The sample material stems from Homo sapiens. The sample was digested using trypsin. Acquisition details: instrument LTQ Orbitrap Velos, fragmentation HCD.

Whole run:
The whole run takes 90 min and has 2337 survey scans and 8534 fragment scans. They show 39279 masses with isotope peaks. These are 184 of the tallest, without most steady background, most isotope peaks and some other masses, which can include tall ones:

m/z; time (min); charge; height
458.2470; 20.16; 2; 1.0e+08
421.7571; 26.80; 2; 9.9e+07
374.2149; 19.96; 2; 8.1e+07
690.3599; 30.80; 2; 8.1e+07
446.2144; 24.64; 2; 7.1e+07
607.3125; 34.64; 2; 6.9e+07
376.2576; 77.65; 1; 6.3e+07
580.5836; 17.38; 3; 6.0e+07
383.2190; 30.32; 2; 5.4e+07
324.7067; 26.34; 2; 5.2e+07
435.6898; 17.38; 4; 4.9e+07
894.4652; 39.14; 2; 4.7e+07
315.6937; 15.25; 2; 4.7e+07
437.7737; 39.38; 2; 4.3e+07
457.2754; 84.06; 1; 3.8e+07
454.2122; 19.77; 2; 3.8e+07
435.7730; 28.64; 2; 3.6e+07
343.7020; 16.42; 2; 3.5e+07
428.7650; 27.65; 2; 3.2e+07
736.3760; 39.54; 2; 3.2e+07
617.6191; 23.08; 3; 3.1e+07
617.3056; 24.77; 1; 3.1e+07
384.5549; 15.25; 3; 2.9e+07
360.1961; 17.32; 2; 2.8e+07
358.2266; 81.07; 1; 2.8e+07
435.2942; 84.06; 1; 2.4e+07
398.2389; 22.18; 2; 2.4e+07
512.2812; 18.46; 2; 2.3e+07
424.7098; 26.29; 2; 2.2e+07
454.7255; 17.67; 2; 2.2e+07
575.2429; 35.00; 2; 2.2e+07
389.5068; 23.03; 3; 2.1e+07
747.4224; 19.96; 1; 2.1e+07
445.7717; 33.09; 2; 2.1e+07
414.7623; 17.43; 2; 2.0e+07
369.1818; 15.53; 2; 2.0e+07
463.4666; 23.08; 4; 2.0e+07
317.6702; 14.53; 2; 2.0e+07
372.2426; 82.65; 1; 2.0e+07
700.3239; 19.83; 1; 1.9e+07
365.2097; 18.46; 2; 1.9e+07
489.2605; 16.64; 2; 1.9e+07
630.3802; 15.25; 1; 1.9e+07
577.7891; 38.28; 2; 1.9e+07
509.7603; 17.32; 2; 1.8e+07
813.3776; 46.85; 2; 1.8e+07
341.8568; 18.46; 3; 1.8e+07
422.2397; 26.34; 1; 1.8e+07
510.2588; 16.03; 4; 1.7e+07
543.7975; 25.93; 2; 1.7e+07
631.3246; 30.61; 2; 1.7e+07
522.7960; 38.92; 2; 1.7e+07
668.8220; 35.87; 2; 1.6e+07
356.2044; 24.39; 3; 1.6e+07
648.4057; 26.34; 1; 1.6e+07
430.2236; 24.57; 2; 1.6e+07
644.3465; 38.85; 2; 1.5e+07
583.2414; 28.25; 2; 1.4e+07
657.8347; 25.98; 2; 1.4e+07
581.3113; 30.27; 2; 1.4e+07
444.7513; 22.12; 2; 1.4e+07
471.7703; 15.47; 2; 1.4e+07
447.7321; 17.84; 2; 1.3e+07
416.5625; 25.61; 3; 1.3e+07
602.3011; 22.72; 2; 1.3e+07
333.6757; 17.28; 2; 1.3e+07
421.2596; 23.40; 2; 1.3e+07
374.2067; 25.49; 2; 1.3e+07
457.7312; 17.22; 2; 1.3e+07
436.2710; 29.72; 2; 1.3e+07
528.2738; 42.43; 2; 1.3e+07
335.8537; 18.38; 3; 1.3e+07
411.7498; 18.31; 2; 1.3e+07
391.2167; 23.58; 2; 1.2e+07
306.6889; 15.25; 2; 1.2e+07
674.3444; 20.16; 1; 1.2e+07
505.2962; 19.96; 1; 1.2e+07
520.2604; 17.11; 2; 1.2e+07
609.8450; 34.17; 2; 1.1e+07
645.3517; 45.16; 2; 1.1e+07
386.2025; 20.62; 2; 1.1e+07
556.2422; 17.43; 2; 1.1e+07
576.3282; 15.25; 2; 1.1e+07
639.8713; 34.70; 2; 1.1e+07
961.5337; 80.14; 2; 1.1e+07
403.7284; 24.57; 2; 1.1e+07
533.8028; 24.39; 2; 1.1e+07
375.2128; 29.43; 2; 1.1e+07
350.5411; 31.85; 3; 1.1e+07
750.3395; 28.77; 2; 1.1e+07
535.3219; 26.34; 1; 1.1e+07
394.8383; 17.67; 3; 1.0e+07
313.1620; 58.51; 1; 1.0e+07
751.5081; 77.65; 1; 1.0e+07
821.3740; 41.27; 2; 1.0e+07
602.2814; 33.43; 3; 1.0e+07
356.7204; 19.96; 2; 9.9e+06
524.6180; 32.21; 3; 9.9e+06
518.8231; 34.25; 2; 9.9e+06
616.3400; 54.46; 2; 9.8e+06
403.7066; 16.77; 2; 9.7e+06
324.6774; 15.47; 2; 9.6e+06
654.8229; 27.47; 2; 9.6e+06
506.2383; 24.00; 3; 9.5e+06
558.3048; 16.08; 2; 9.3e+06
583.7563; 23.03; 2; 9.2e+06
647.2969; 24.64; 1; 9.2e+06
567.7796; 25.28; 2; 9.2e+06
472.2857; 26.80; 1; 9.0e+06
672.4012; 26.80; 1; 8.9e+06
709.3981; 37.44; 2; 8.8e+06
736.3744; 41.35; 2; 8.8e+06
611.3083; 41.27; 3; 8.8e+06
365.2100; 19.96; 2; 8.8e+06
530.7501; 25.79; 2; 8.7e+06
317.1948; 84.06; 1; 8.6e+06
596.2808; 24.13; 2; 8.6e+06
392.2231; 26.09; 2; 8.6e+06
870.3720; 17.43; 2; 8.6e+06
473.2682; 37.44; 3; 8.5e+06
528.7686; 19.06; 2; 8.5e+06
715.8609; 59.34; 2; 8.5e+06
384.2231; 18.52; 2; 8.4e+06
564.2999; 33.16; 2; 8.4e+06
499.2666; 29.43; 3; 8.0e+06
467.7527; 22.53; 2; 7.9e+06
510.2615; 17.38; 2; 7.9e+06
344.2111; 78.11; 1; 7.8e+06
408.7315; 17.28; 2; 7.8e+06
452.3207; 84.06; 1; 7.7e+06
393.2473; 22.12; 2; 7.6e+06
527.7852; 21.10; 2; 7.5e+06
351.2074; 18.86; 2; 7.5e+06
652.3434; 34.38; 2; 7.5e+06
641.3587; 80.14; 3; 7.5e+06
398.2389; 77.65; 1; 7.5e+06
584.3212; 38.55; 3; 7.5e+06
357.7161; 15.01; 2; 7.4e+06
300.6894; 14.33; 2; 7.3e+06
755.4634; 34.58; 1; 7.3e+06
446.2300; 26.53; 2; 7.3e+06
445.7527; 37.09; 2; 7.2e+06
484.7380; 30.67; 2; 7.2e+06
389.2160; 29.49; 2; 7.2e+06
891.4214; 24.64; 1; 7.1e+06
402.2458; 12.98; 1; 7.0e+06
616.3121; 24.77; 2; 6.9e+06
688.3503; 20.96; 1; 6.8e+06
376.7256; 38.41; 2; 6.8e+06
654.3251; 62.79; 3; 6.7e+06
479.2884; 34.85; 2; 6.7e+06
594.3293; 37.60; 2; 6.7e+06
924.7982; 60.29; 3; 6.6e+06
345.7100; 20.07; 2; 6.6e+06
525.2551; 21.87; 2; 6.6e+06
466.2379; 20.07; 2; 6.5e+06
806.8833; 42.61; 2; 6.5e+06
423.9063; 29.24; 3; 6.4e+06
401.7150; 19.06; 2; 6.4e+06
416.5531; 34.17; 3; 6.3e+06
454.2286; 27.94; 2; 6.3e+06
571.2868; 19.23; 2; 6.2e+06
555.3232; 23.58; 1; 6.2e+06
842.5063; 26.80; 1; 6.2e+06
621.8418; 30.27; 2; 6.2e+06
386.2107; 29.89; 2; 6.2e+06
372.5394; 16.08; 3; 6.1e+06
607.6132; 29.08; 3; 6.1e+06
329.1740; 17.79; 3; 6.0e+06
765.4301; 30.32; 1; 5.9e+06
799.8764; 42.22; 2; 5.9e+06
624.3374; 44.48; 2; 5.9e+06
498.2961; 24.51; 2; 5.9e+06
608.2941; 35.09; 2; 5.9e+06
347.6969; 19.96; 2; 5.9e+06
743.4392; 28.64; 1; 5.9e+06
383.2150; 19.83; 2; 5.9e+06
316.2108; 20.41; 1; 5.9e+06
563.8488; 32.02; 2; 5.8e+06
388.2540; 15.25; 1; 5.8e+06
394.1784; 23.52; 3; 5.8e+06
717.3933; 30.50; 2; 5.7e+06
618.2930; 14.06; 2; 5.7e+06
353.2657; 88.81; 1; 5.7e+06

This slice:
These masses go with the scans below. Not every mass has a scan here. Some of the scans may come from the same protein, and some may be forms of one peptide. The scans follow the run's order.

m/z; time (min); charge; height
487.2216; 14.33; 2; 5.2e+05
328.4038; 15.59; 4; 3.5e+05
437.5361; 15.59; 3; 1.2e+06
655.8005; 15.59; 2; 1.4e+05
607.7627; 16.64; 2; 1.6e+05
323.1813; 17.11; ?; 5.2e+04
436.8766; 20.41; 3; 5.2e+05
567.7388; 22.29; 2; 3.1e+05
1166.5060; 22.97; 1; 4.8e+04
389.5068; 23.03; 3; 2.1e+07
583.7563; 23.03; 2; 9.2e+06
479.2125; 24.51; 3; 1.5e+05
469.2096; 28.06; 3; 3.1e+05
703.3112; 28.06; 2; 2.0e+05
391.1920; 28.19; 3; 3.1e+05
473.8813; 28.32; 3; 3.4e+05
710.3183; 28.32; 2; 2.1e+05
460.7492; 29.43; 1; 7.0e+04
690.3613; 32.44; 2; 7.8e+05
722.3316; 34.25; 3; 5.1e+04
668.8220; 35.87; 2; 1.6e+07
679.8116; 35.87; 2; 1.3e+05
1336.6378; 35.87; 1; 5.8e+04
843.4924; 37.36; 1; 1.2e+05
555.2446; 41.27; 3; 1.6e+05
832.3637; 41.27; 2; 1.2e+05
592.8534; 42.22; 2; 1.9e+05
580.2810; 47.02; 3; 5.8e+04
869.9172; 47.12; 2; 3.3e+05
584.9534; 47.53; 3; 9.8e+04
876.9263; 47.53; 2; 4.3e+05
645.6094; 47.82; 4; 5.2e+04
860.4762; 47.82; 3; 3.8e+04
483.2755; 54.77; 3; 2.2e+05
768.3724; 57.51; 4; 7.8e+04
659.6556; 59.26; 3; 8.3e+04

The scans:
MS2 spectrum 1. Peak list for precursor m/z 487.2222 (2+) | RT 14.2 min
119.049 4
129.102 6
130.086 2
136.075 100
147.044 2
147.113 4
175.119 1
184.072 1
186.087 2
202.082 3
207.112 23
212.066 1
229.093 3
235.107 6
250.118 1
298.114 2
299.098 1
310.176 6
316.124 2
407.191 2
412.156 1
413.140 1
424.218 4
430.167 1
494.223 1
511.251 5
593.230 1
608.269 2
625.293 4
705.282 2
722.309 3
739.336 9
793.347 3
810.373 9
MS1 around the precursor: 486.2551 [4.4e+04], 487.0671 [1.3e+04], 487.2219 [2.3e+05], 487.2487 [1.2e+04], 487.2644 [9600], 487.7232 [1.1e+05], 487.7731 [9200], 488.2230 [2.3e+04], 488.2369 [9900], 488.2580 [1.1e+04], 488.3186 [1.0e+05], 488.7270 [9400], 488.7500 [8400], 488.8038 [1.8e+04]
Proposed peptide: YANNSNYK 99%
Peak labels:
129.102 → y1-H2O
130.086 → y1-NH3
136.075 → Y immonium
147.113 → y1
184.072 → internal-NS-H2O
186.087 → internal-AN
202.082 → internal-NS
207.112 → a2
229.093 → internal-NN
235.107 → b2
298.114 → internal-NNS-H2O
310.176 → y2
316.124 → internal-NNS
407.191 → y3-NH3
424.218 → y3
430.167 → internal-NNSN
494.223 → y4-NH3
511.251 → y4
608.269 → y5-NH3
625.293 → y5
722.309 → y6-NH3
739.336 → y6
793.347 → y7-NH3
810.373 → y7

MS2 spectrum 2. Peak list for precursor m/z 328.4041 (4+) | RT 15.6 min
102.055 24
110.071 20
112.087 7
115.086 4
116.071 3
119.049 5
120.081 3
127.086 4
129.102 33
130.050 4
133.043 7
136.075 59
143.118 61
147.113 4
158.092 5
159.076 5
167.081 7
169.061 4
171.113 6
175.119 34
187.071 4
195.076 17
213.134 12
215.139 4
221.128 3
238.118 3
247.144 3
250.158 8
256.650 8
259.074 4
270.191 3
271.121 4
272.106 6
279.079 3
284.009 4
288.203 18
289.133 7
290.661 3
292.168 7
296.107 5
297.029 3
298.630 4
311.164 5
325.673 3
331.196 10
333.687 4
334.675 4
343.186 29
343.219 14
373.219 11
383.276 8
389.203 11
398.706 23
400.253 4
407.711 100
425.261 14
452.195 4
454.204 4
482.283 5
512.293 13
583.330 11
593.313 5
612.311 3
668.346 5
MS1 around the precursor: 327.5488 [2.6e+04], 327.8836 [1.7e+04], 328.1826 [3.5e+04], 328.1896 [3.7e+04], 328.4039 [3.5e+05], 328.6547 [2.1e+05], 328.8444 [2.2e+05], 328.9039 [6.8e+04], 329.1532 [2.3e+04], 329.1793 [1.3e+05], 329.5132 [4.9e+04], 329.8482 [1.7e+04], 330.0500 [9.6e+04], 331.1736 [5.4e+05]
Proposed peptide: KC(cam)YEM(ox)ASHLR 99%
Peak labels:
102.055 → E immonium
110.071 → H immonium
112.087 → R-NH3 immonium
133.043 → C(cam) immonium
136.075 → Y immonium
158.092 → y1-NH3
175.119 → y1
213.134 → y3^2
256.650 → y4^2
270.191 → y2-H2O
271.121 → b2-H2O
272.106 → b2-NH3
288.203 → y2
289.133 → b2
292.168 → y5^2
425.261 → y3
452.195 → b3
512.293 → y4
583.330 → y5

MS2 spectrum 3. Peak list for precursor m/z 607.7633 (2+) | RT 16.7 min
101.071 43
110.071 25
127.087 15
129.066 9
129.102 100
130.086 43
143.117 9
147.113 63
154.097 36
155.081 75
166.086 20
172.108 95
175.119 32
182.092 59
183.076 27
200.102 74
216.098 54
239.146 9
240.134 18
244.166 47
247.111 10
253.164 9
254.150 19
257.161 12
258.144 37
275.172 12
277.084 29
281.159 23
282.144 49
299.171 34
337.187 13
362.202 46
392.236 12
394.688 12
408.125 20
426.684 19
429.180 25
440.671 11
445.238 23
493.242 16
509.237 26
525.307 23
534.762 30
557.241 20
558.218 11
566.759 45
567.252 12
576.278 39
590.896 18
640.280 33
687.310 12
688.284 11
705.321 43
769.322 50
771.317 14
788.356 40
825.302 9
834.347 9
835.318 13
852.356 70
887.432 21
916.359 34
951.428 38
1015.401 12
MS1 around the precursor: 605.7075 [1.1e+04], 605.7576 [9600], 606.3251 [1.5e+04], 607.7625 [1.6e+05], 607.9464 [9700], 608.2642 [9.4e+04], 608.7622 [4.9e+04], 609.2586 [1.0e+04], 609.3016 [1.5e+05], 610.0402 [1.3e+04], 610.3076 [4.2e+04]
Proposed peptide: QAVM(ox)EMM(ox)SQK 70%; QAVM(ox)EM(ox)MSQK 25%
The doubt is over which residue is modified.
Peak labels (first sequence):
101.071 → a1
129.102 → y1-H2O
130.086 → y1-NH3
147.113 → y1
172.108 → a2
182.092 → b2-H2O
183.076 → b2-NH3
200.102 → b2
216.098 → internal-SQ
247.111 → internal-VM(ox)
257.161 → y2-H2O
258.144 → y2-NH3
275.172 → y2
277.084 → internal-M(ox)E
281.159 → b3-H2O
282.144 → b3-NH3
299.171 → b3
362.202 → y3
408.125 → internal-M(ox)EM
429.180 → b4-NH3
445.238 → y4-CH4SO
509.237 → y4
557.241 → b5-H2O
558.218 → b5-NH3
576.278 → y5-CH4SO
640.280 → y5
688.284 → b6-H2O
705.321 → y6-CH4SO
769.322 → y6
835.318 → b7-H2O
852.356 → y7-CH4SO
916.359 → y7
951.428 → y8-CH4SO

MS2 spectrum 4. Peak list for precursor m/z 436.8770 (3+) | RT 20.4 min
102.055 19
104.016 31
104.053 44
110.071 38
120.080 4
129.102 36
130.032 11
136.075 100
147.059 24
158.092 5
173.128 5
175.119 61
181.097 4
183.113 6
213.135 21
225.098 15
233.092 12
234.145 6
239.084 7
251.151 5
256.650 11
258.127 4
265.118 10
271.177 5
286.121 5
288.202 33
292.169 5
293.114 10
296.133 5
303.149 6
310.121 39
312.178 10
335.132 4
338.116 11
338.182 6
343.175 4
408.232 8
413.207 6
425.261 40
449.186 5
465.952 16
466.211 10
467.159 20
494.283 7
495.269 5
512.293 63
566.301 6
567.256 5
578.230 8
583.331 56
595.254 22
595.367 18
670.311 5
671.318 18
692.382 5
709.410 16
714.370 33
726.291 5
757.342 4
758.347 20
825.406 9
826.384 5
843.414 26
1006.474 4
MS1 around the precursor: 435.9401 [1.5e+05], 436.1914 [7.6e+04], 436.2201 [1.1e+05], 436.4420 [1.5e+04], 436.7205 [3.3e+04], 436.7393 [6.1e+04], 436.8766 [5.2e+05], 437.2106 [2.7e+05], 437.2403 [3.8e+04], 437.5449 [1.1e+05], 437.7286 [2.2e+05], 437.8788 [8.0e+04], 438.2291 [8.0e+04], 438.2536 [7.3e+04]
Compared with scan 2, this peptide measures about 1.98 Da lighter. The peaks in common include that scan's y1, y2, y3, y3^2, y4, y4^2, y5 and y5^2.
Proposed peptide: KC(pam)YEMASHLR 75%
Peak labels:
102.055 → E immonium
104.053 → M immonium
110.071 → H immonium
136.075 → Y immonium
158.092 → y1-NH3
175.119 → y1
213.135 → y3^2
225.098 → b3-NH3^2
251.151 → internal-HL
256.650 → y4^2
265.118 → internal-YE-CO
271.177 → y2-NH3
286.121 → b2-NH3
288.202 → y2
292.169 → y5^2
293.114 → internal-YE
296.133 → internal-ASH
303.149 → b2
310.121 → internal-C(pam)Y-CO
338.116 → internal-C(pam)Y
338.182 → internal-SHL
408.232 → y3-NH3
413.207 → y7-H2O^2
425.261 → y3
449.186 → b3-NH3
466.211 → b3
467.159 → internal-C(pam)YE
494.283 → y4-H2O
495.269 → y4-NH3
512.293 → y4
566.301 → y5-NH3
567.256 → a4
578.230 → b4-NH3
583.331 → y5
595.254 → b4
714.370 → y6
726.291 → b5
825.406 → y7-H2O
826.384 → y7-NH3
843.414 → y7
1006.474 → y8

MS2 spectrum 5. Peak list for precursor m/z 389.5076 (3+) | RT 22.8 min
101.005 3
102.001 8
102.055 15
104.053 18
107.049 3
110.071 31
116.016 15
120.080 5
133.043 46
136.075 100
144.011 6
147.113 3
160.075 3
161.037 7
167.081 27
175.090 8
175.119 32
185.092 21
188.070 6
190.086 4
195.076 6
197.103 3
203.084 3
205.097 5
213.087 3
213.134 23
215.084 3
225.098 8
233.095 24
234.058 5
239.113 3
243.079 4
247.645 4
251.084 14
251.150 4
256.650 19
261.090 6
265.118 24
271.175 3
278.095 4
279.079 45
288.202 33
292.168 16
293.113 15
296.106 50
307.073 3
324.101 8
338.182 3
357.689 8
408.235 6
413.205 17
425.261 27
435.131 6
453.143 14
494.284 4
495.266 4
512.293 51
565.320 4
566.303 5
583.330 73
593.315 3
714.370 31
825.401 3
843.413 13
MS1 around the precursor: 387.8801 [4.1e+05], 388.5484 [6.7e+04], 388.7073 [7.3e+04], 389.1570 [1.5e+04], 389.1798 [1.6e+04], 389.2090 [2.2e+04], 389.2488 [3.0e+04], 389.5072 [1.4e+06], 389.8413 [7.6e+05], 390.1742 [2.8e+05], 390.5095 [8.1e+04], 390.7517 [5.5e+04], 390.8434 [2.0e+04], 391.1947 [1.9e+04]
Compared with scan 2, this peptide measures about 144.09 Da lighter. Recurring here: that scan's y1, y2, y3, y3^2, y4, y4^2, y5 and y5^2.
Proposed peptide: C(cam)YEMASHLR 99%
Peak labels:
102.055 → E immonium
104.053 → M immonium
110.071 → H immonium
133.043 → a1
136.075 → Y immonium
175.090 → internal-MA-CO
175.119 → y1
197.103 → internal-SH-CO
203.084 → internal-MA
213.134 → y3^2
225.098 → internal-SH
233.095 → internal-EM-CO
243.079 → internal-EM-H2O
247.645 → y4-H2O^2
251.150 → internal-HL
256.650 → y4^2
261.090 → internal-EM
265.118 → internal-YE-CO
271.175 → y2-NH3
288.202 → y2
292.168 → y5^2
293.113 → internal-YE
296.106 → a2
324.101 → b2
338.182 → internal-SHL
357.689 → y6^2
408.235 → y3-NH3
413.205 → y7-H2O^2
425.261 → y3
435.131 → b3-H2O
453.143 → b3
494.284 → y4-H2O
495.266 → y4-NH3
512.293 → y4
565.320 → y5-H2O
566.303 → y5-NH3
583.330 → y5
714.370 → y6
825.401 → y7-H2O
843.413 → y7

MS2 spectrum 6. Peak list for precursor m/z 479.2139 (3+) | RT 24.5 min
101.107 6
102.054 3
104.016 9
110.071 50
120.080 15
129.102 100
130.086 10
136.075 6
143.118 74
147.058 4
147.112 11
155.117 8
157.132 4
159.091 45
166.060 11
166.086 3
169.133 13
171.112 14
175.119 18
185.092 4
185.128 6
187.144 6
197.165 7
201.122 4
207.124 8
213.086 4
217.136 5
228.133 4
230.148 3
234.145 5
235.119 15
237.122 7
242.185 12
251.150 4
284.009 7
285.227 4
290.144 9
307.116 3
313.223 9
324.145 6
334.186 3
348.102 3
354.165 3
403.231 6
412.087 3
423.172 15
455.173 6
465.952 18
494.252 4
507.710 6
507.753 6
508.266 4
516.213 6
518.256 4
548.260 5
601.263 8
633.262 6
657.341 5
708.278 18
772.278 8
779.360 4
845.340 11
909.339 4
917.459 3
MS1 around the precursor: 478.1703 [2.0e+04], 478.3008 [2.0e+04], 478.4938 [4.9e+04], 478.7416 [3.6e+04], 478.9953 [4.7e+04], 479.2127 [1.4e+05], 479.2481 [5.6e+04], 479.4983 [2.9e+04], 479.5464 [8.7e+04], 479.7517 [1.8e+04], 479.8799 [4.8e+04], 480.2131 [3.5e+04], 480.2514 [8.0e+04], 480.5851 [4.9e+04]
Proposed peptide: AVGIWHC(cam)GSC(pam)M(ox)K 40%
Peak labels:
101.107 → K immonium
110.071 → H immonium
129.102 → y1-H2O
130.086 → y1-NH3
143.118 → a2
147.112 → y1
159.091 → W immonium
171.112 → b2
228.133 → b3
230.148 → y2-CH4SO
423.172 → y7-CH4SO^2
455.173 → y7^2
494.252 → internal-GIWH
601.263 → y10-CH4SO^2
633.262 → y10^2
708.278 → y6-CH4SO
772.278 → y6
845.340 → y7-CH4SO
909.339 → y7

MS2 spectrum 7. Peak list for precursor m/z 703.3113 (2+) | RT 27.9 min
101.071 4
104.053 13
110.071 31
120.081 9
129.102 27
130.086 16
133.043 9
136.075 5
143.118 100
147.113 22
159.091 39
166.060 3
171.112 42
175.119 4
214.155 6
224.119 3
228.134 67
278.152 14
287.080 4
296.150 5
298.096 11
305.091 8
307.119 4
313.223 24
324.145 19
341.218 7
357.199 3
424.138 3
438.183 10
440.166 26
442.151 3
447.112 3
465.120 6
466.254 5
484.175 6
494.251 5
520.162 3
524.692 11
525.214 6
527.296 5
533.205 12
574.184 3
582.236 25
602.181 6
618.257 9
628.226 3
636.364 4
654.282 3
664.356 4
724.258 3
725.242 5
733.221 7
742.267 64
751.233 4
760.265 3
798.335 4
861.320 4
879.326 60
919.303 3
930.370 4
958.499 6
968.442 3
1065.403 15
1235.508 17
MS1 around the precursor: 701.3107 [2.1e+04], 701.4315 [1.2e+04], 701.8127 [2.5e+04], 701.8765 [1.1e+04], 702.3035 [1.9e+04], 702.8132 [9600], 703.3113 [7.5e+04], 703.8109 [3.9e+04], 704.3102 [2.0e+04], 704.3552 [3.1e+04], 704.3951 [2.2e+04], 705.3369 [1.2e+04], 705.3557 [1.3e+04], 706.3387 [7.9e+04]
Proposed peptide: AVGIWHC(cam)GSC(cam)MK 99%
Peak labels:
104.053 → M immonium
110.071 → H immonium
129.102 → y1-H2O
130.086 → y1-NH3
133.043 → C(cam) immonium
143.118 → a2
147.113 → y1
159.091 → W immonium
171.112 → b2
228.134 → b3
278.152 → y2
287.080 → internal-C(cam)GS-H2O
296.150 → internal-WH-CO
298.096 → internal-HC(cam)
305.091 → internal-C(cam)GS
313.223 → a4
324.145 → internal-WH
341.218 → b4
438.183 → y3
440.166 → y7^2
442.151 → internal-HC(cam)GS
465.120 → internal-C(cam)GSC(cam)
484.175 → internal-WHC(cam)
494.251 → internal-GIWH
524.692 → y8-NH3^2
525.214 → y4
527.296 → b5
533.205 → y8^2
582.236 → y5
618.257 → y10^2
636.364 → a6
664.356 → b6
724.258 → y6-H2O
725.242 → y6-NH3
742.267 → y6
861.320 → y7-H2O
879.326 → y7
968.442 → b9
1065.403 → y8
1235.508 → y10

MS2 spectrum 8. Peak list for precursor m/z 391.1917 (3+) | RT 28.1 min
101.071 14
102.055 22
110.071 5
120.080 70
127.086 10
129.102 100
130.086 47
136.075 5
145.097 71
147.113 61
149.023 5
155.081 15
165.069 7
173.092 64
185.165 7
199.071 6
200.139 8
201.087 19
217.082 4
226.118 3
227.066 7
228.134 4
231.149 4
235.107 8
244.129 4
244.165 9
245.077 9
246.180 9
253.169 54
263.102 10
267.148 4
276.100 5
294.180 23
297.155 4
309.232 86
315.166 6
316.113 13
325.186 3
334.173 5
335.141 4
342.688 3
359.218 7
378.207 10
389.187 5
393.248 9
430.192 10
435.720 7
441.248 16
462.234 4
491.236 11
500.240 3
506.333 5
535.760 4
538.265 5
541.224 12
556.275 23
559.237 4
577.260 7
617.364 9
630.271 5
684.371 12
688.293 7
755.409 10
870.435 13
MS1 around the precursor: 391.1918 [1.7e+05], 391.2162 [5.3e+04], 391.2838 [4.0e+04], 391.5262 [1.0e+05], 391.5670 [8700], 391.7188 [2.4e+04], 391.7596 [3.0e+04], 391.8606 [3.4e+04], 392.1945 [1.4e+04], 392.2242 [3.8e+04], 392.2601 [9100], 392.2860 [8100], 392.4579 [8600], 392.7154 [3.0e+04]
Proposed peptide: TAEDAKDFFK 99%
Peak labels:
102.055 → E immonium
120.080 → F immonium
129.102 → y1-H2O
130.086 → y1-NH3
145.097 → a2
147.113 → y1
155.081 → b2-H2O
173.092 → b2
200.139 → internal-AK
201.087 → internal-AE
217.082 → internal-ED-CO
227.066 → internal-ED-H2O
235.107 → internal-DF-CO
244.129 → internal-KD
245.077 → internal-ED
263.102 → internal-DF
294.180 → y2
315.166 → internal-DAK
316.113 → internal-AED
334.173 → y5-NH3^2
342.688 → y5^2
378.207 → y6^2
430.192 → internal-DAKD
435.720 → y7^2
441.248 → y3
462.234 → internal-AKDF
491.236 → y8-H2O^2
500.240 → y8^2
535.760 → y9^2
538.265 → y4-H2O
556.275 → y4
684.371 → y5
755.409 → y6
870.435 → y7

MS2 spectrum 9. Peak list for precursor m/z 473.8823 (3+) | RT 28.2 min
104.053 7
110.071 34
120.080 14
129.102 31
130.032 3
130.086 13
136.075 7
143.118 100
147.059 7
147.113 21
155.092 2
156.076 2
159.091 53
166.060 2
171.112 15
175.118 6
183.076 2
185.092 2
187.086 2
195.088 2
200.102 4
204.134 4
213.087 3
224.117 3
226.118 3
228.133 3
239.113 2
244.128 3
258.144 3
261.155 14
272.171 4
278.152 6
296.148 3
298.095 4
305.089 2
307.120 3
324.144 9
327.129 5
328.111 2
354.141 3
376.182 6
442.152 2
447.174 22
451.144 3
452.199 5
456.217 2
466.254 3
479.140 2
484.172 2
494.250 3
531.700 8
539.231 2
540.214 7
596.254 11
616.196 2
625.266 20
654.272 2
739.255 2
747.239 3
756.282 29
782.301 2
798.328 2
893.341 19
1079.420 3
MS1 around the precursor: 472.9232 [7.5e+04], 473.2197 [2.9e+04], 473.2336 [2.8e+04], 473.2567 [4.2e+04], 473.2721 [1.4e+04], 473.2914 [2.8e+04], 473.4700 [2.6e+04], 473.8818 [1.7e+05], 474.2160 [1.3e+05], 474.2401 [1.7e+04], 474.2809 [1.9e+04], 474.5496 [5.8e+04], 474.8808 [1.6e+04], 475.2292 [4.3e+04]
Against scan 7, this peptide measures about 14.02 Da heavier. Recurring here: that scan's b2, b3, y1 and y2. Moved by the same mass: that scan's y3 to 452.199, y4 to 539.231, y5 to 596.254, y6 to 756.282, y7 to 893.341.
Proposed peptide: AVGIWHC(cam)GSC(pam)MK 90%
Peak labels:
104.053 → M immonium
110.071 → H immonium
129.102 → y1-H2O
130.086 → y1-NH3
143.118 → a2
147.113 → y1
159.091 → W immonium
171.112 → b2
228.133 → b3
278.152 → y2
296.148 → internal-WH-CO
298.095 → internal-HC(cam)
305.089 → internal-C(cam)GS
324.144 → internal-WH
442.152 → internal-HC(cam)GS
447.174 → y7^2
452.199 → y3
479.140 → internal-C(cam)GSC(pam)
484.172 → internal-WHC(cam)
494.250 → internal-GIWH
531.700 → y8-NH3^2
539.231 → y4
540.214 → y8^2
596.254 → y5
625.266 → y10^2
739.255 → y6-NH3
756.282 → y6
893.341 → y7
1079.420 → y8

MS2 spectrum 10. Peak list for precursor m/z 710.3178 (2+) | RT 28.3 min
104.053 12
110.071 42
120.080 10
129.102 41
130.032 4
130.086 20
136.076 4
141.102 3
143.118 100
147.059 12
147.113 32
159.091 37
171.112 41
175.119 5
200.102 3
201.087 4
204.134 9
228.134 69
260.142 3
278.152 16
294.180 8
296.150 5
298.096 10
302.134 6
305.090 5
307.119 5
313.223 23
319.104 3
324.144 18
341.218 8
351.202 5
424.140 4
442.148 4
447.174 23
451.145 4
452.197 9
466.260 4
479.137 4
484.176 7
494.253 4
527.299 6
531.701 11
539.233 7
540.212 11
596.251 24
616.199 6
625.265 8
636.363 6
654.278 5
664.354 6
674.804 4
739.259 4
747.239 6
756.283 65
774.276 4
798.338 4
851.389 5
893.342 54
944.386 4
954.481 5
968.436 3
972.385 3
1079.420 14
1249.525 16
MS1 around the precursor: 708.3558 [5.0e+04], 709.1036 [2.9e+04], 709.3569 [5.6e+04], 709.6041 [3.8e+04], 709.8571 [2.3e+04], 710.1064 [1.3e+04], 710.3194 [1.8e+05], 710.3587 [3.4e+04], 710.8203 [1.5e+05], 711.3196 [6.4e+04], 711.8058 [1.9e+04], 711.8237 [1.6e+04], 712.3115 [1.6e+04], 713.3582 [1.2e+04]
Same neutral mass as scan 9, in a different charge state and at about the same time. The peaks in common include scan 9's y4, y5, y6, y7, y7^2, y8, y8^2 and y10^2.
Proposed peptide: AVGIWHC(cam)GSC(pam)MK 90%
Peak labels:
104.053 → M immonium
110.071 → H immonium
129.102 → y1-H2O
130.086 → y1-NH3
143.118 → a2
147.113 → y1
159.091 → W immonium
171.112 → b2
228.134 → b3
260.142 → y2-H2O
278.152 → y2
296.150 → internal-WH-CO
298.096 → internal-HC(cam)
305.090 → internal-C(cam)GS
313.223 → a4
319.104 → internal-GSC(pam)
324.144 → internal-WH
341.218 → b4
442.148 → internal-HC(cam)GS
447.174 → y7^2
452.197 → y3
479.137 → internal-C(cam)GSC(pam)
484.176 → internal-WHC(cam)
494.253 → internal-GIWH
527.299 → b5
531.701 → y8-NH3^2
539.233 → y4
540.212 → y8^2
596.251 → y5
625.265 → y10^2
636.363 → a6
664.354 → b6
674.804 → y11^2
739.259 → y6-NH3
756.283 → y6
893.342 → y7
968.436 → b9
1079.420 → y8
1249.525 → y10

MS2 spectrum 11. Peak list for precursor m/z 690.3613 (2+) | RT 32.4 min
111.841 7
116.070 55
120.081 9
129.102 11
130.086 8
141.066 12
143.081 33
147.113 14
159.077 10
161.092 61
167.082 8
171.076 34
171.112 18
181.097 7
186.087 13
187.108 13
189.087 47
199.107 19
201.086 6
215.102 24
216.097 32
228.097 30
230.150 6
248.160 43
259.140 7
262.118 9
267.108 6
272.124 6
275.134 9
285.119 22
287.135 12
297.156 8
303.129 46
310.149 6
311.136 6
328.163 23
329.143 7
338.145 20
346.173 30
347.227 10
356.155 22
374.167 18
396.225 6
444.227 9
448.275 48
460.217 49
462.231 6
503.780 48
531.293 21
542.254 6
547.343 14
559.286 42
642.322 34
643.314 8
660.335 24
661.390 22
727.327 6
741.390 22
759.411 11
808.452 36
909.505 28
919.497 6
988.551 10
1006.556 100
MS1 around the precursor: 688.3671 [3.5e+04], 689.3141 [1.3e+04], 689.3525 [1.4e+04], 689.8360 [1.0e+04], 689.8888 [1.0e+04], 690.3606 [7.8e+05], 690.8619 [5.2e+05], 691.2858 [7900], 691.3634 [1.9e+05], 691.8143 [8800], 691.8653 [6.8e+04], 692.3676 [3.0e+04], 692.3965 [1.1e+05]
Proposed peptide: STGGAPTFNVTVTK 99%
Peak labels:
120.081 → F immonium
129.102 → y1-H2O
130.086 → y1-NH3
141.066 → internal-TG-H2O
147.113 → y1
159.077 → internal-TG
161.092 → a2
171.076 → b2-H2O
171.112 → internal-PT-CO
181.097 → internal-PT-H2O
186.087 → internal-GGA
189.087 → b2
199.107 → internal-PT
216.097 → internal-TGG
228.097 → b3-H2O
230.150 → y2-H2O
248.160 → y2
262.118 → internal-FN
275.134 → a4
285.119 → b4-H2O
287.135 → internal-TGGA
303.129 → b4
346.173 → a5
347.227 → y3
356.155 → b5-H2O
374.167 → b5
448.275 → y4
460.217 → internal-PTFN
462.231 → internal-TFNV
503.780 → y9^2
547.343 → y5
559.286 → internal-PTFNV
660.335 → internal-PTFNVT
661.390 → y6
808.452 → y7
909.505 → y8
988.551 → y9-H2O
1006.556 → y9

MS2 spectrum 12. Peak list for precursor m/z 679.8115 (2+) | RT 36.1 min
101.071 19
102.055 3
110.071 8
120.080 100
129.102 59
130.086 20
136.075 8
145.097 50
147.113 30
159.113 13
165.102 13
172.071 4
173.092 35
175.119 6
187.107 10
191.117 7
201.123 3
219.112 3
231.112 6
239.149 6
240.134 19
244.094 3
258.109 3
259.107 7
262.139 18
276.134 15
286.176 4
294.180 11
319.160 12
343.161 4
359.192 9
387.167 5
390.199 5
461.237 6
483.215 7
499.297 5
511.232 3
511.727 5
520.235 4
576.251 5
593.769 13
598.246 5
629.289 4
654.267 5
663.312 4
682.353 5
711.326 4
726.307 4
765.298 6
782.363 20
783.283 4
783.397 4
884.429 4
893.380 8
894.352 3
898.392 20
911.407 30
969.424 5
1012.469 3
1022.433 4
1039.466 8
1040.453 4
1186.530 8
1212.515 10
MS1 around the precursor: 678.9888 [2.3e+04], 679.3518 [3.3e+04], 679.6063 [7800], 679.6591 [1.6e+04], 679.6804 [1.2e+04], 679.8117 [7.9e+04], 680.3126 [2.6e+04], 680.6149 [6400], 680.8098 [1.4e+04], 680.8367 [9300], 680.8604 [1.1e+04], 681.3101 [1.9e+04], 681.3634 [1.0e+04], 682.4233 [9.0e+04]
Proposed peptide: TAFQEALDAAGDK + a sodium ion in place of a proton (+21.982 Da) (site open) 90%
Peak labels:
101.071 → Q immonium
102.055 → E immonium
120.080 → F immonium
129.102 → y1-H2O
130.086 → y1-NH3
145.097 → a2
147.113 → y1
173.092 → b2
191.117 → internal-AF-CO
219.112 → internal-AF
244.094 → internal-AGD
258.109 → internal-QE
262.139 → y2
276.134 → internal-FQ
319.160 → y3
390.199 → y4
461.237 → y5
511.232 → y10-H2O^2
511.727 → y10-NH3^2
520.235 → y10^2
593.769 → y11^2
598.246 → y6
629.289 → y12^2
711.326 → y7
782.363 → y8
898.392 → b8
911.407 → y9
969.424 → b9
1012.469 → a10
1022.433 → y10-NH3
1039.466 → y10
1040.453 → b10
1186.530 → y11
1212.515 → b12

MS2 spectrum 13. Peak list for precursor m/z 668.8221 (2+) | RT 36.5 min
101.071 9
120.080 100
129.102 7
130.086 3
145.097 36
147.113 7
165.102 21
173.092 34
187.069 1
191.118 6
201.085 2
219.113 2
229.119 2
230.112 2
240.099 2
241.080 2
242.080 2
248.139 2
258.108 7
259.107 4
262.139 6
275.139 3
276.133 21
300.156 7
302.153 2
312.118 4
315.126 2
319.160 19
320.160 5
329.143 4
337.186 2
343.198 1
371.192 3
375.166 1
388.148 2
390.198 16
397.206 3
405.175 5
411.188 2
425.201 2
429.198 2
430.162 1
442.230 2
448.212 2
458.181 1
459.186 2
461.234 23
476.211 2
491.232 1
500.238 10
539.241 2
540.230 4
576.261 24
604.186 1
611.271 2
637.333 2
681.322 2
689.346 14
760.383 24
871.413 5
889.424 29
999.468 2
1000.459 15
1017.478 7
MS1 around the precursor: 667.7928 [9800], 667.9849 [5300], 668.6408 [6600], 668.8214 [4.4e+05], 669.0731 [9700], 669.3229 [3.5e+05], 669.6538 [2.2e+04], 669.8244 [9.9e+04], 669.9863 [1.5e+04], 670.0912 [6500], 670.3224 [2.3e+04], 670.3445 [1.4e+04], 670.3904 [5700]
Relative to scan 12, this peptide measures about 21.98 Da lighter. Recurring here: that scan's b2, y1, y2, y3, y4 and y5. Moved by the same mass: scan 12's y6 to 576.261, y7 to 689.346, y8 to 760.383, y9 to 889.424, y10 to 1017.478.
Proposed peptide: TAFQEALDAAGDK 99%
Peak labels:
101.071 → Q immonium
120.080 → F immonium
129.102 → y1-H2O
130.086 → y1-NH3
145.097 → a2
147.113 → y1
173.092 → b2
187.069 → internal-DA
191.118 → internal-AF-CO
201.085 → internal-EA
219.113 → internal-AF
229.119 → internal-LD
230.112 → internal-QE-CO
240.099 → internal-QE-H2O
248.139 → internal-FQ-CO
258.108 → internal-QE
262.139 → y2
276.133 → internal-FQ
300.156 → internal-ALD
302.153 → b3-H2O
315.126 → internal-DAAG
319.160 → y3
320.160 → b3
329.143 → internal-QEA
371.192 → internal-ALDA
390.198 → y4
405.175 → internal-FQE
429.198 → internal-EALD
442.230 → internal-QEAL
461.234 → y5
476.211 → internal-AFQE
500.238 → y10-H2O^2
576.261 → y6
689.346 → y7
760.383 → y8
871.413 → y9-H2O
889.424 → y9
999.468 → y10-H2O
1017.478 → y10

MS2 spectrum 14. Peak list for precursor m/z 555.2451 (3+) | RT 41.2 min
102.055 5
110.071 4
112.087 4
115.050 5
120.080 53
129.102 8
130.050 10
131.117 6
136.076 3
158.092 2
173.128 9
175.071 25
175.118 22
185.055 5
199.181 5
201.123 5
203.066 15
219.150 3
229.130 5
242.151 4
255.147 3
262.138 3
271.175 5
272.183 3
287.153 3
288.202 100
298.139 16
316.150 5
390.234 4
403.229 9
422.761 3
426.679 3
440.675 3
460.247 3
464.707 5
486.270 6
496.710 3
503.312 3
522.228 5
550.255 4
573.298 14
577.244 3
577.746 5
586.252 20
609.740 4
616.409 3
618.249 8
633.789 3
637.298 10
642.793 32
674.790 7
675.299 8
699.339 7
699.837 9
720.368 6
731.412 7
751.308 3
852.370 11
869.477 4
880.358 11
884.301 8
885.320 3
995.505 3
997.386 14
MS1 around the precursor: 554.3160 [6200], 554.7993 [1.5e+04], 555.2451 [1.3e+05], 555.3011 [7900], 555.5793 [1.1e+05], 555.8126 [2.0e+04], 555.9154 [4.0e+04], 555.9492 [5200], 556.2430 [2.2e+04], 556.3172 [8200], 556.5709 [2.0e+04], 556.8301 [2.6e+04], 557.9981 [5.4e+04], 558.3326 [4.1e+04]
Proposed peptide: DSLLQDGEFSM(ox)DLR with a sodium ion in place of a proton (+21.982 Da); the site is not settled 90%
Peak labels:
112.087 → R-NH3 immonium
120.080 → F immonium
158.092 → y1-NH3
173.128 → internal-SL-CO
175.071 → a2
175.118 → y1
185.055 → b2-H2O
201.123 → internal-SL
203.066 → b2
242.151 → internal-LQ
271.175 → y2-NH3
288.202 → y2
298.139 → b3-H2O
316.150 → b3
403.229 → y3
464.707 → y8-CH4SO^2
496.710 → y8^2
573.298 → y5-CH4SO
586.252 → y10-CH4SO^2
609.740 → y10-NH3^2
618.249 → y10^2
637.298 → y5
642.793 → y11-CH4SO^2
674.790 → y11^2
720.368 → y6-CH4SO
852.370 → a8
880.358 → b8

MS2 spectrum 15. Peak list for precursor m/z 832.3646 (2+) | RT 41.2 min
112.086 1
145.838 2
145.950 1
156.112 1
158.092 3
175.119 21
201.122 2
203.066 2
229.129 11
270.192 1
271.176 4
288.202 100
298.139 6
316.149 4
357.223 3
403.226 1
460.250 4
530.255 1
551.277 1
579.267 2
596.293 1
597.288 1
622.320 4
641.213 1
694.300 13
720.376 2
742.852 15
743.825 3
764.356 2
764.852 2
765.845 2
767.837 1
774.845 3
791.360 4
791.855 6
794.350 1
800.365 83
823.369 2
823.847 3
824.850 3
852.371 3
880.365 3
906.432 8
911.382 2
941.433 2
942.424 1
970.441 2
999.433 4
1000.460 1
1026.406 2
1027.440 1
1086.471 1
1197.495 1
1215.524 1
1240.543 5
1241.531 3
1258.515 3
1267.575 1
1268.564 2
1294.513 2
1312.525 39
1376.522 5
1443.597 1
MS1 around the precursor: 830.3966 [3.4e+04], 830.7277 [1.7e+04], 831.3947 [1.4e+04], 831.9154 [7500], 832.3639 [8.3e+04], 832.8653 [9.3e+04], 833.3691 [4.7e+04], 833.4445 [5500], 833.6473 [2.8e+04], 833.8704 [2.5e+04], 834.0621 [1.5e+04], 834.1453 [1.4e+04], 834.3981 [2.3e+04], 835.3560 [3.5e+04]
The same neutral mass as scan 14, at another charge and at about the same time. A modification may sit on another residue here, which would move the fragments between the two sites. Shared peaks include that scan's b2, b3, b8, y1, y2 and y3.
Proposed peptide: DSLLQDGEFSM(ox)DLR + a sodium ion in place of a proton (+21.982 Da) (site open) 90%
Peak labels:
112.086 → R-NH3 immonium
158.092 → y1-NH3
175.119 → y1
201.122 → internal-SL
203.066 → b2
270.192 → y2-H2O
271.176 → y2-NH3
288.202 → y2
298.139 → b3-H2O
316.149 → b3
403.226 → y3
694.300 → b6
742.852 → y13-CH4SO^2
765.845 → y13-H2O^2
774.845 → y13^2
800.365 → precursor-CH4SO^2
823.369 → precursor-H2O^2
823.847 → precursor-NH3^2
852.371 → a8
880.365 → b8
906.432 → y8-CH4SO
999.433 → a9
1027.440 → b9
1197.495 → b11-CH4SO
1312.525 → b12-CH4SO
1376.522 → b12

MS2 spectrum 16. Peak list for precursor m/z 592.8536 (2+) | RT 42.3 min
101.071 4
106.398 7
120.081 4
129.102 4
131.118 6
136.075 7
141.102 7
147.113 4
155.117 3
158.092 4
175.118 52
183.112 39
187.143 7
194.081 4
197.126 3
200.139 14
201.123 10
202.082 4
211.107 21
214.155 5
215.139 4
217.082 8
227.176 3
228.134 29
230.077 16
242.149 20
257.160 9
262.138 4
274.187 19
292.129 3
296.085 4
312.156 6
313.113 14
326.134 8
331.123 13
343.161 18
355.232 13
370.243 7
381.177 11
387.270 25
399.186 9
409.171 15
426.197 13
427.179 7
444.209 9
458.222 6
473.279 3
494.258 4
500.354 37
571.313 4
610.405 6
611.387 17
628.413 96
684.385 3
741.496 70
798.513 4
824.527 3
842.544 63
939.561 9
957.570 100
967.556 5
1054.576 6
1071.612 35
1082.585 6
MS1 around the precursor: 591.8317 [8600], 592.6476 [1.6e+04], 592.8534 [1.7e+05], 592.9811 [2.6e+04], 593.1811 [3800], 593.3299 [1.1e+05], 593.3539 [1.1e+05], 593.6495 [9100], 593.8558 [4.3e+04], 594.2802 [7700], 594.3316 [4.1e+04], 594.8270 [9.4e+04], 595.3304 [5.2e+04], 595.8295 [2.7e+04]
Proposed peptide: LNDTIQLLVR 99%
Peak labels:
101.071 → Q immonium
158.092 → y1-NH3
175.118 → y1
187.143 → internal-TI-CO
197.126 → internal-TI-H2O
200.139 → a2
202.082 → internal-ND-CO
211.107 → b2-NH3
214.155 → internal-IQ-CO
215.139 → internal-TI
217.082 → internal-DT
227.176 → internal-LL
228.134 → b2
230.077 → internal-ND
242.149 → internal-IQ
257.160 → y2-NH3
274.187 → y2
313.113 → internal-NDT-H2O
326.134 → b3-NH3
331.123 → internal-NDT
343.161 → b3
355.232 → internal-IQL
370.243 → y3-NH3
387.270 → y3
426.197 → b4-H2O
427.179 → b4-NH3
444.209 → b4
458.222 → internal-DTIQ
500.354 → y4
611.387 → y5-NH3
628.413 → y5
741.496 → y6
824.527 → y7-H2O
842.544 → y7
939.561 → y8-H2O
957.570 → y8
1071.612 → y9

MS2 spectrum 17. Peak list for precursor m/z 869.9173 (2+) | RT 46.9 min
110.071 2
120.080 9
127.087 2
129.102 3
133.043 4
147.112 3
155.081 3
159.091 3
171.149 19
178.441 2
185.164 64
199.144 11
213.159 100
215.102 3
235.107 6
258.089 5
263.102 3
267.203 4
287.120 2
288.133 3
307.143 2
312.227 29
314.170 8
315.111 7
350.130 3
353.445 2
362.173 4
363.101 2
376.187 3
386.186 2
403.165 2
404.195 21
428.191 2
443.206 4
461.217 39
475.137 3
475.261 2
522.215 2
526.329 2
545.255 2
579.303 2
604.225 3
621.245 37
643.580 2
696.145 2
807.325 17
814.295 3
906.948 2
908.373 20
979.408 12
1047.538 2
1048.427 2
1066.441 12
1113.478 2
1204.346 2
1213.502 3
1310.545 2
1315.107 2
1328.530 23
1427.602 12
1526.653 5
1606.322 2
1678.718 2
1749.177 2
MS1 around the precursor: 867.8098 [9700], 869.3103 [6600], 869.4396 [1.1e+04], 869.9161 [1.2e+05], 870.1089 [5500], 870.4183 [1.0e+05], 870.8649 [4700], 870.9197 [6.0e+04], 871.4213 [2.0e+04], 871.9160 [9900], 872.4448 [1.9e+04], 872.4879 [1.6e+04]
Proposed peptide: LVVVDFSATWC(cam)GPC(cam)K 99%
Peak labels:
120.080 → F immonium
127.087 → internal-GP-CO
129.102 → y1-H2O
133.043 → C(cam) immonium
147.112 → y1
155.081 → internal-GP
159.091 → W immonium
171.149 → internal-VV-CO
185.164 → a2
199.144 → internal-VV
213.159 → b2
215.102 → internal-VD
235.107 → internal-FS
258.089 → internal-PC(cam)
263.102 → internal-DF
288.133 → internal-TW
307.143 → y2
312.227 → b3
314.170 → internal-VVD
315.111 → internal-C(cam)GP
350.130 → internal-DFS
386.186 → y3-H2O
404.195 → y3
443.206 → y4-H2O
461.217 → y4
604.225 → y5-NH3
621.245 → y5
807.325 → y6
908.373 → y7
979.408 → y8
1048.427 → y9-H2O
1066.441 → y9
1213.502 → y10
1328.530 → y11
1427.602 → y12

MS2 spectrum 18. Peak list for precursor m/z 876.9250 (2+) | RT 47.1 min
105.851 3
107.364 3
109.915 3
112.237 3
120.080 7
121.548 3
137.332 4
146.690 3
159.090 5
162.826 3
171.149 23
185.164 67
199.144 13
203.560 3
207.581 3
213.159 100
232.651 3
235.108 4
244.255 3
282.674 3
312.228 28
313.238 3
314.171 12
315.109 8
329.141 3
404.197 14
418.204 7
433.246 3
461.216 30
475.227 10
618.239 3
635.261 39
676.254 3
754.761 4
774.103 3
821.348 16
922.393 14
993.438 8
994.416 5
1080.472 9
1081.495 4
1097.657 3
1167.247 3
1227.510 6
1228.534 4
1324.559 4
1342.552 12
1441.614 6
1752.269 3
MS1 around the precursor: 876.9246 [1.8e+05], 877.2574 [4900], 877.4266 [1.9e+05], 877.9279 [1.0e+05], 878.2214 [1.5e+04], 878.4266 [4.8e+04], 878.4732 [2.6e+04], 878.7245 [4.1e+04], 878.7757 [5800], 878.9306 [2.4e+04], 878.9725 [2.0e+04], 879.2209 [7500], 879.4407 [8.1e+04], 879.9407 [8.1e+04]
Compared with scan 17, the neutral mass is about 14.02 Da heavier. Shared peaks include scan 17's b2, b3, y3 and y4. Moved by the same mass: scan 17's y5 to 635.261, y6 to 821.348, y7 to 922.393, y8 to 993.438, y9 to 1080.472.
Proposed peptide: LVVVDFSATWC(pam)GPC(cam)K 90%
Peak labels:
120.080 → F immonium
159.090 → W immonium
171.149 → internal-VV-CO
185.164 → a2
199.144 → internal-VV
213.159 → b2
235.108 → internal-FS
312.228 → b3
314.171 → internal-VVD
315.109 → internal-GPC(cam)
404.197 → y3
461.216 → y4
618.239 → y5-NH3
635.261 → y5
821.348 → y6
922.393 → y7
993.438 → y8
1080.472 → y9
1227.510 → y10
1324.559 → y11-H2O
1342.552 → y11
1441.614 → y12

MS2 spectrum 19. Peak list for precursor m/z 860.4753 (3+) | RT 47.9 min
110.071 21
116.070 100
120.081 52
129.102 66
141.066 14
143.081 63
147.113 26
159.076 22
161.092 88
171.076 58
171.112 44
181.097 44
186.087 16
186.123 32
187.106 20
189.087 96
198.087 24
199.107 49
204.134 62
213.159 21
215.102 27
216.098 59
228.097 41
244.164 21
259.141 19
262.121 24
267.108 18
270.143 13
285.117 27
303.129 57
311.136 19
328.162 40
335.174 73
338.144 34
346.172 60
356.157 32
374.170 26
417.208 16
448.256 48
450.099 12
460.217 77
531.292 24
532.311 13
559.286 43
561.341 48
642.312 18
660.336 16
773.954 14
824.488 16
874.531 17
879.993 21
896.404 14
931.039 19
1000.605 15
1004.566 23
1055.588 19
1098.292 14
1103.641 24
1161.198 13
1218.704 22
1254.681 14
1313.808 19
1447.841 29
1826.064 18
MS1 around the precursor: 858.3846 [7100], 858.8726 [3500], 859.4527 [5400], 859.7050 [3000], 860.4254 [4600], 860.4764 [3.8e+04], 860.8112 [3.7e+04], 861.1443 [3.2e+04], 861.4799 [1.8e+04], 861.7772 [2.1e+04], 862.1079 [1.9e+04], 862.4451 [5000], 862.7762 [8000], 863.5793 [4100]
Compared with scan 11, the neutral mass is about 1199.70 Da heavier. Shared peaks include scan 11's b2, b4, b5 and y1. Moved by the same mass, divided by the ion's charge: that scan's y2 to 1447.841 (y13 here), y9^2 to 1103.641 (y20^2 here).
Proposed peptide: STGGAPTFNVTVTKTDKTLVLLMGK 99%
Peak labels:
120.081 → F immonium
129.102 → y1-H2O
141.066 → internal-TG-H2O
147.113 → y1
159.076 → internal-TG
161.092 → a2
171.076 → b2-H2O
171.112 → internal-PT-CO
181.097 → internal-PT-H2O
186.087 → internal-GGA
186.123 → y2-H2O
187.106 → y2-NH3
189.087 → b2
198.087 → internal-TGG-H2O
199.107 → internal-PT
204.134 → y2
213.159 → internal-LV
216.098 → internal-TGG
228.097 → b3-H2O
270.143 → internal-APT
285.117 → b4-H2O
303.129 → b4
335.174 → y3
346.172 → a5
356.157 → b5-H2O
374.170 → b5
448.256 → y4
460.217 → internal-PTFN
559.286 → internal-PTFNV
561.341 → y5
660.336 → internal-PTFNVT
773.954 → y14^2
824.488 → y15^2
874.531 → y8
931.039 → y17^2
1004.566 → y18^2
1103.641 → y20^2
1218.704 → y11
1447.841 → y13

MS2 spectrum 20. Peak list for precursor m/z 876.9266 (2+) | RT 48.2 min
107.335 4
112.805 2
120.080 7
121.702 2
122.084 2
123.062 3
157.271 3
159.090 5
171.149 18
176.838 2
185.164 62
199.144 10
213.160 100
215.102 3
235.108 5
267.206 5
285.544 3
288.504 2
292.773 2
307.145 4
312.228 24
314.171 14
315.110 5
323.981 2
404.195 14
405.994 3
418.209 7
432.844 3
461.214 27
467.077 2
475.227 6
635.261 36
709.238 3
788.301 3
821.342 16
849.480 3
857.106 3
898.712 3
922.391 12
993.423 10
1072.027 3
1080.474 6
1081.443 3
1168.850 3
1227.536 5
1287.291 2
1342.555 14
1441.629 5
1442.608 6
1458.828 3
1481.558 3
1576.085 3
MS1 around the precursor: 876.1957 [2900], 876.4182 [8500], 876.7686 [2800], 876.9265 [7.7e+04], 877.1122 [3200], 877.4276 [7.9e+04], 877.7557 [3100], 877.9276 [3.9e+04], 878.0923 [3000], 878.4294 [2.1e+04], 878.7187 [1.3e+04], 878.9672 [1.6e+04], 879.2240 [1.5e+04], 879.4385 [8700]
Same precursor as scan 18. Recurring here: scan 18's y5, y6, y7, y8, y9, y10, y11 and y12.
Proposed peptide: LVVVDFSATWC(pam)GPC(cam)K 90%
Peak labels:
120.080 → F immonium
159.090 → W immonium
171.149 → internal-VV-CO
185.164 → a2
199.144 → internal-VV
213.160 → b2
215.102 → internal-VD
235.108 → internal-FS
307.145 → y2
312.228 → b3
314.171 → internal-VVD
315.110 → internal-GPC(cam)
404.195 → y3
461.214 → y4
635.261 → y5
821.342 → y6
922.391 → y7
993.423 → y8
1080.474 → y9
1227.536 → y10
1342.555 → y11
1441.629 → y12

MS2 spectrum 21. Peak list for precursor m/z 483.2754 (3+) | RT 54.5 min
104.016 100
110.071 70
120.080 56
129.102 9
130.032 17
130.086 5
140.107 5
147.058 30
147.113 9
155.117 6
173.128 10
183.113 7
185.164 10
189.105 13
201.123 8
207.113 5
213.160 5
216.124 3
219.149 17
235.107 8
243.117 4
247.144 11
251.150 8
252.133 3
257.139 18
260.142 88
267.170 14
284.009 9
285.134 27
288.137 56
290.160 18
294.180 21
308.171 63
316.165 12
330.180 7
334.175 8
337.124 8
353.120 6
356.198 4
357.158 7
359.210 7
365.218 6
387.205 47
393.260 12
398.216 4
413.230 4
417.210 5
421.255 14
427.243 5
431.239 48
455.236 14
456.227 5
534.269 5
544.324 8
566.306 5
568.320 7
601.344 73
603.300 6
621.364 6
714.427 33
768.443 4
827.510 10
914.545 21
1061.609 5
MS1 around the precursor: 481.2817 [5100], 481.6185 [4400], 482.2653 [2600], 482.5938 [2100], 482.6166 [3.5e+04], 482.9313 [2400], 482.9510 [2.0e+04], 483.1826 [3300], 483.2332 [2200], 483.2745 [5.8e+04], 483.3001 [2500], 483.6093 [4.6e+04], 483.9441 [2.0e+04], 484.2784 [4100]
Proposed peptide: C(pam)LVFSLIGLHFK 70%
Peak labels:
110.071 → H immonium
120.080 → F immonium
129.102 → y1-H2O
130.086 → y1-NH3
147.058 → a1
147.113 → y1
173.128 → internal-SL-CO
183.113 → internal-SL-H2O
185.164 → internal-LV-CO
201.123 → internal-SL
207.113 → internal-FS-CO
213.160 → internal-LV
216.124 → y3^2
219.149 → internal-VF-CO
235.107 → internal-FS
247.144 → internal-VF
251.150 → internal-LH
257.139 → internal-HF-CO
260.142 → a2
285.134 → internal-HF
288.137 → b2
294.180 → y2
308.171 → internal-GLH
316.165 → internal-VFS-H2O
334.175 → internal-VFS
359.210 → a3
387.205 → b3
398.216 → internal-LHF
413.230 → y3-H2O
421.255 → internal-IGLH
431.239 → y3
455.236 → internal-GLHF
534.269 → b4
544.324 → y4
601.344 → y5
603.300 → b5-H2O
714.427 → y6
827.510 → y7
914.545 → y8
1061.609 → y9

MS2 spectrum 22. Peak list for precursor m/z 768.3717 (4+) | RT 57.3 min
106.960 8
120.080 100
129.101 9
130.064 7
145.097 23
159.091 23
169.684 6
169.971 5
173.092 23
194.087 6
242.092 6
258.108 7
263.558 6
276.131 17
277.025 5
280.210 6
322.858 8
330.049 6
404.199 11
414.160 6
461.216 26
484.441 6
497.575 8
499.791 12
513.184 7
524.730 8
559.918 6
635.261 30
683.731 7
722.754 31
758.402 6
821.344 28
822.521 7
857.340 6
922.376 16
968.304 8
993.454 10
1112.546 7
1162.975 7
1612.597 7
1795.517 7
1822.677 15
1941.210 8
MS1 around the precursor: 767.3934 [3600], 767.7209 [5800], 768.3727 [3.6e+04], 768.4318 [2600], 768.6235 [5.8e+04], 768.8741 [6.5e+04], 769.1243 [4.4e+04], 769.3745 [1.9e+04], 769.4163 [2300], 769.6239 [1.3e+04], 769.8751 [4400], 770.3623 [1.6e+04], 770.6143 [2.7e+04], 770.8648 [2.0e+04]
Proposed peptide: TAFQEALDAAGDKLVVVDFSATWC(pam)GPC(cam)K 40%
Peak labels:
120.080 → F immonium
129.101 → y1-H2O
145.097 → a2
159.091 → W immonium
173.092 → b2
194.087 → y3-NH3^2
258.108 → internal-QE
404.199 → y3
461.216 → y4
635.261 → y5
821.344 → y6
922.376 → y7

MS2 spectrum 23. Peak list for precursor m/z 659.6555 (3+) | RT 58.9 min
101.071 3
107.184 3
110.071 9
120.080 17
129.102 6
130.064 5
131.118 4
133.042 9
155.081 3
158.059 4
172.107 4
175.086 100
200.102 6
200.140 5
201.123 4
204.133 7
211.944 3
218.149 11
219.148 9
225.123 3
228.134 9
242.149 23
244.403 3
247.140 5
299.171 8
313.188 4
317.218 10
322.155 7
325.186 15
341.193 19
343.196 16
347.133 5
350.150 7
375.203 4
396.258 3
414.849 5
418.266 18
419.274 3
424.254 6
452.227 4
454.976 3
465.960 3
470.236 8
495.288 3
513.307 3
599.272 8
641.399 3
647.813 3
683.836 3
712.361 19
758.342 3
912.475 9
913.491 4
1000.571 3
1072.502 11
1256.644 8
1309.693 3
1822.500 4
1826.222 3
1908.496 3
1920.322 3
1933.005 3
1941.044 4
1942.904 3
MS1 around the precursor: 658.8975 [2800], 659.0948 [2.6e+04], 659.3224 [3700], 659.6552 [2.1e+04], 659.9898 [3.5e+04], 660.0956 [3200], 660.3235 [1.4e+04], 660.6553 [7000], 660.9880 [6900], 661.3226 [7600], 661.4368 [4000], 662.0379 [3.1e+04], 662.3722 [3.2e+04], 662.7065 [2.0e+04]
Proposed peptide: no reliable match

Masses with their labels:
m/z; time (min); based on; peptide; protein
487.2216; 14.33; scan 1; YANNSNYK; MAGOHB (or a close relative)
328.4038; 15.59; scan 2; KC(cam)YEM(ox)ASHLR; PFN1
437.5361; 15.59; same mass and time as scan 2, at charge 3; KC(cam)YEM(ox)ASHLR; PFN1
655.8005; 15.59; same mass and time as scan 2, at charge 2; KC(cam)YEM(ox)ASHLR; PFN1
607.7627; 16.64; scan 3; QAVM(ox)EMM(ox)SQK (site uncertain); PFDN5
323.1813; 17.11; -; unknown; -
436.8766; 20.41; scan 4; KC(pam)YEMASHLR (uncertain); PFN1, if the peptide is right
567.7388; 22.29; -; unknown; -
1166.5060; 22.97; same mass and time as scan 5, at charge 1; C(cam)YEMASHLR; PFN1
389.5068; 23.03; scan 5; C(cam)YEMASHLR; PFN1
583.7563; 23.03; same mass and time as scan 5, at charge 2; C(cam)YEMASHLR; PFN1
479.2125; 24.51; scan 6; AVGIWHC(cam)GSC(pam)M(ox)K (only a guess); RPL37A, if the peptide is right
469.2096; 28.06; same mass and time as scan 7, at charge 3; AVGIWHC(cam)GSC(cam)MK; RPL37A
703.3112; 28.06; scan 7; AVGIWHC(cam)GSC(cam)MK; RPL37A
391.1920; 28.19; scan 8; TAEDAKDFFK; PFDN5
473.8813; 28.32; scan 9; AVGIWHC(cam)GSC(pam)MK; RPL37A
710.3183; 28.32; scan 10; AVGIWHC(cam)GSC(pam)MK; RPL37A
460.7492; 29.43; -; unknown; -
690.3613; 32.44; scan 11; STGGAPTFNVTVTK; PFN1
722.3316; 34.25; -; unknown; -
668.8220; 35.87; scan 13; TAFQEALDAAGDK; TXN
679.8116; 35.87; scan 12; TAFQEALDAAGDK plus a sodium ion in place of a proton (+21.982 Da), site not determined; TXN
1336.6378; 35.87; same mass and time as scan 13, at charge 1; TAFQEALDAAGDK; TXN
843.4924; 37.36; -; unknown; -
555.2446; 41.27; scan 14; DSLLQDGEFSM(ox)DLR with a sodium ion in place of a proton (+21.982 Da); the site is not settled; PFN1
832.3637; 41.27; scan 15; DSLLQDGEFSM(ox)DLR + a sodium ion in place of a proton (+21.982 Da) (site open); PFN1
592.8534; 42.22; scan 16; LNDTIQLLVR; UHRF1
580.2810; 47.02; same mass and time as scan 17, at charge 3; LVVVDFSATWC(cam)GPC(cam)K; TXN
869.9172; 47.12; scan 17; LVVVDFSATWC(cam)GPC(cam)K; TXN
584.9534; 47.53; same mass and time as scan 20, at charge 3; LVVVDFSATWC(pam)GPC(cam)K; TXN
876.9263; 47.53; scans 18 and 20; LVVVDFSATWC(pam)GPC(cam)K; TXN
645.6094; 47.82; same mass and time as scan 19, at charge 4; STGGAPTFNVTVTKTDKTLVLLMGK; PFN1
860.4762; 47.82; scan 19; STGGAPTFNVTVTKTDKTLVLLMGK; PFN1
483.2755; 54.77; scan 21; C(pam)LVFSLIGLHFK (uncertain); MAGOHB (or a close relative), if the peptide is right
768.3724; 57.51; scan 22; TAFQEALDAAGDKLVVVDFSATWC(pam)GPC(cam)K (only a guess); TXN, if the peptide is right
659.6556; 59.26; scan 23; unknown; -

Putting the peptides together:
- Scans 2, 5, 11, 14, 15 and 19: 5 peptides of Profilin-1 (PFN1, P07737). These scans cover residues 76-89, 92-116 and 127-136 of its 140 residues. Scan 4 may belong here too.
- Scans 3 and 8: 2 peptides of Prefoldin subunit 5 (PFDN5, Q99471). These scans cover residues 95-104 and 129-138 of its 154 residues.
- Scans 12, 13, 17, 18 and 20: 2 peptides of Thioredoxin (TXN, P10599). These scans cover residues 9-36 of its 105 residues. Scan 22 may belong here too.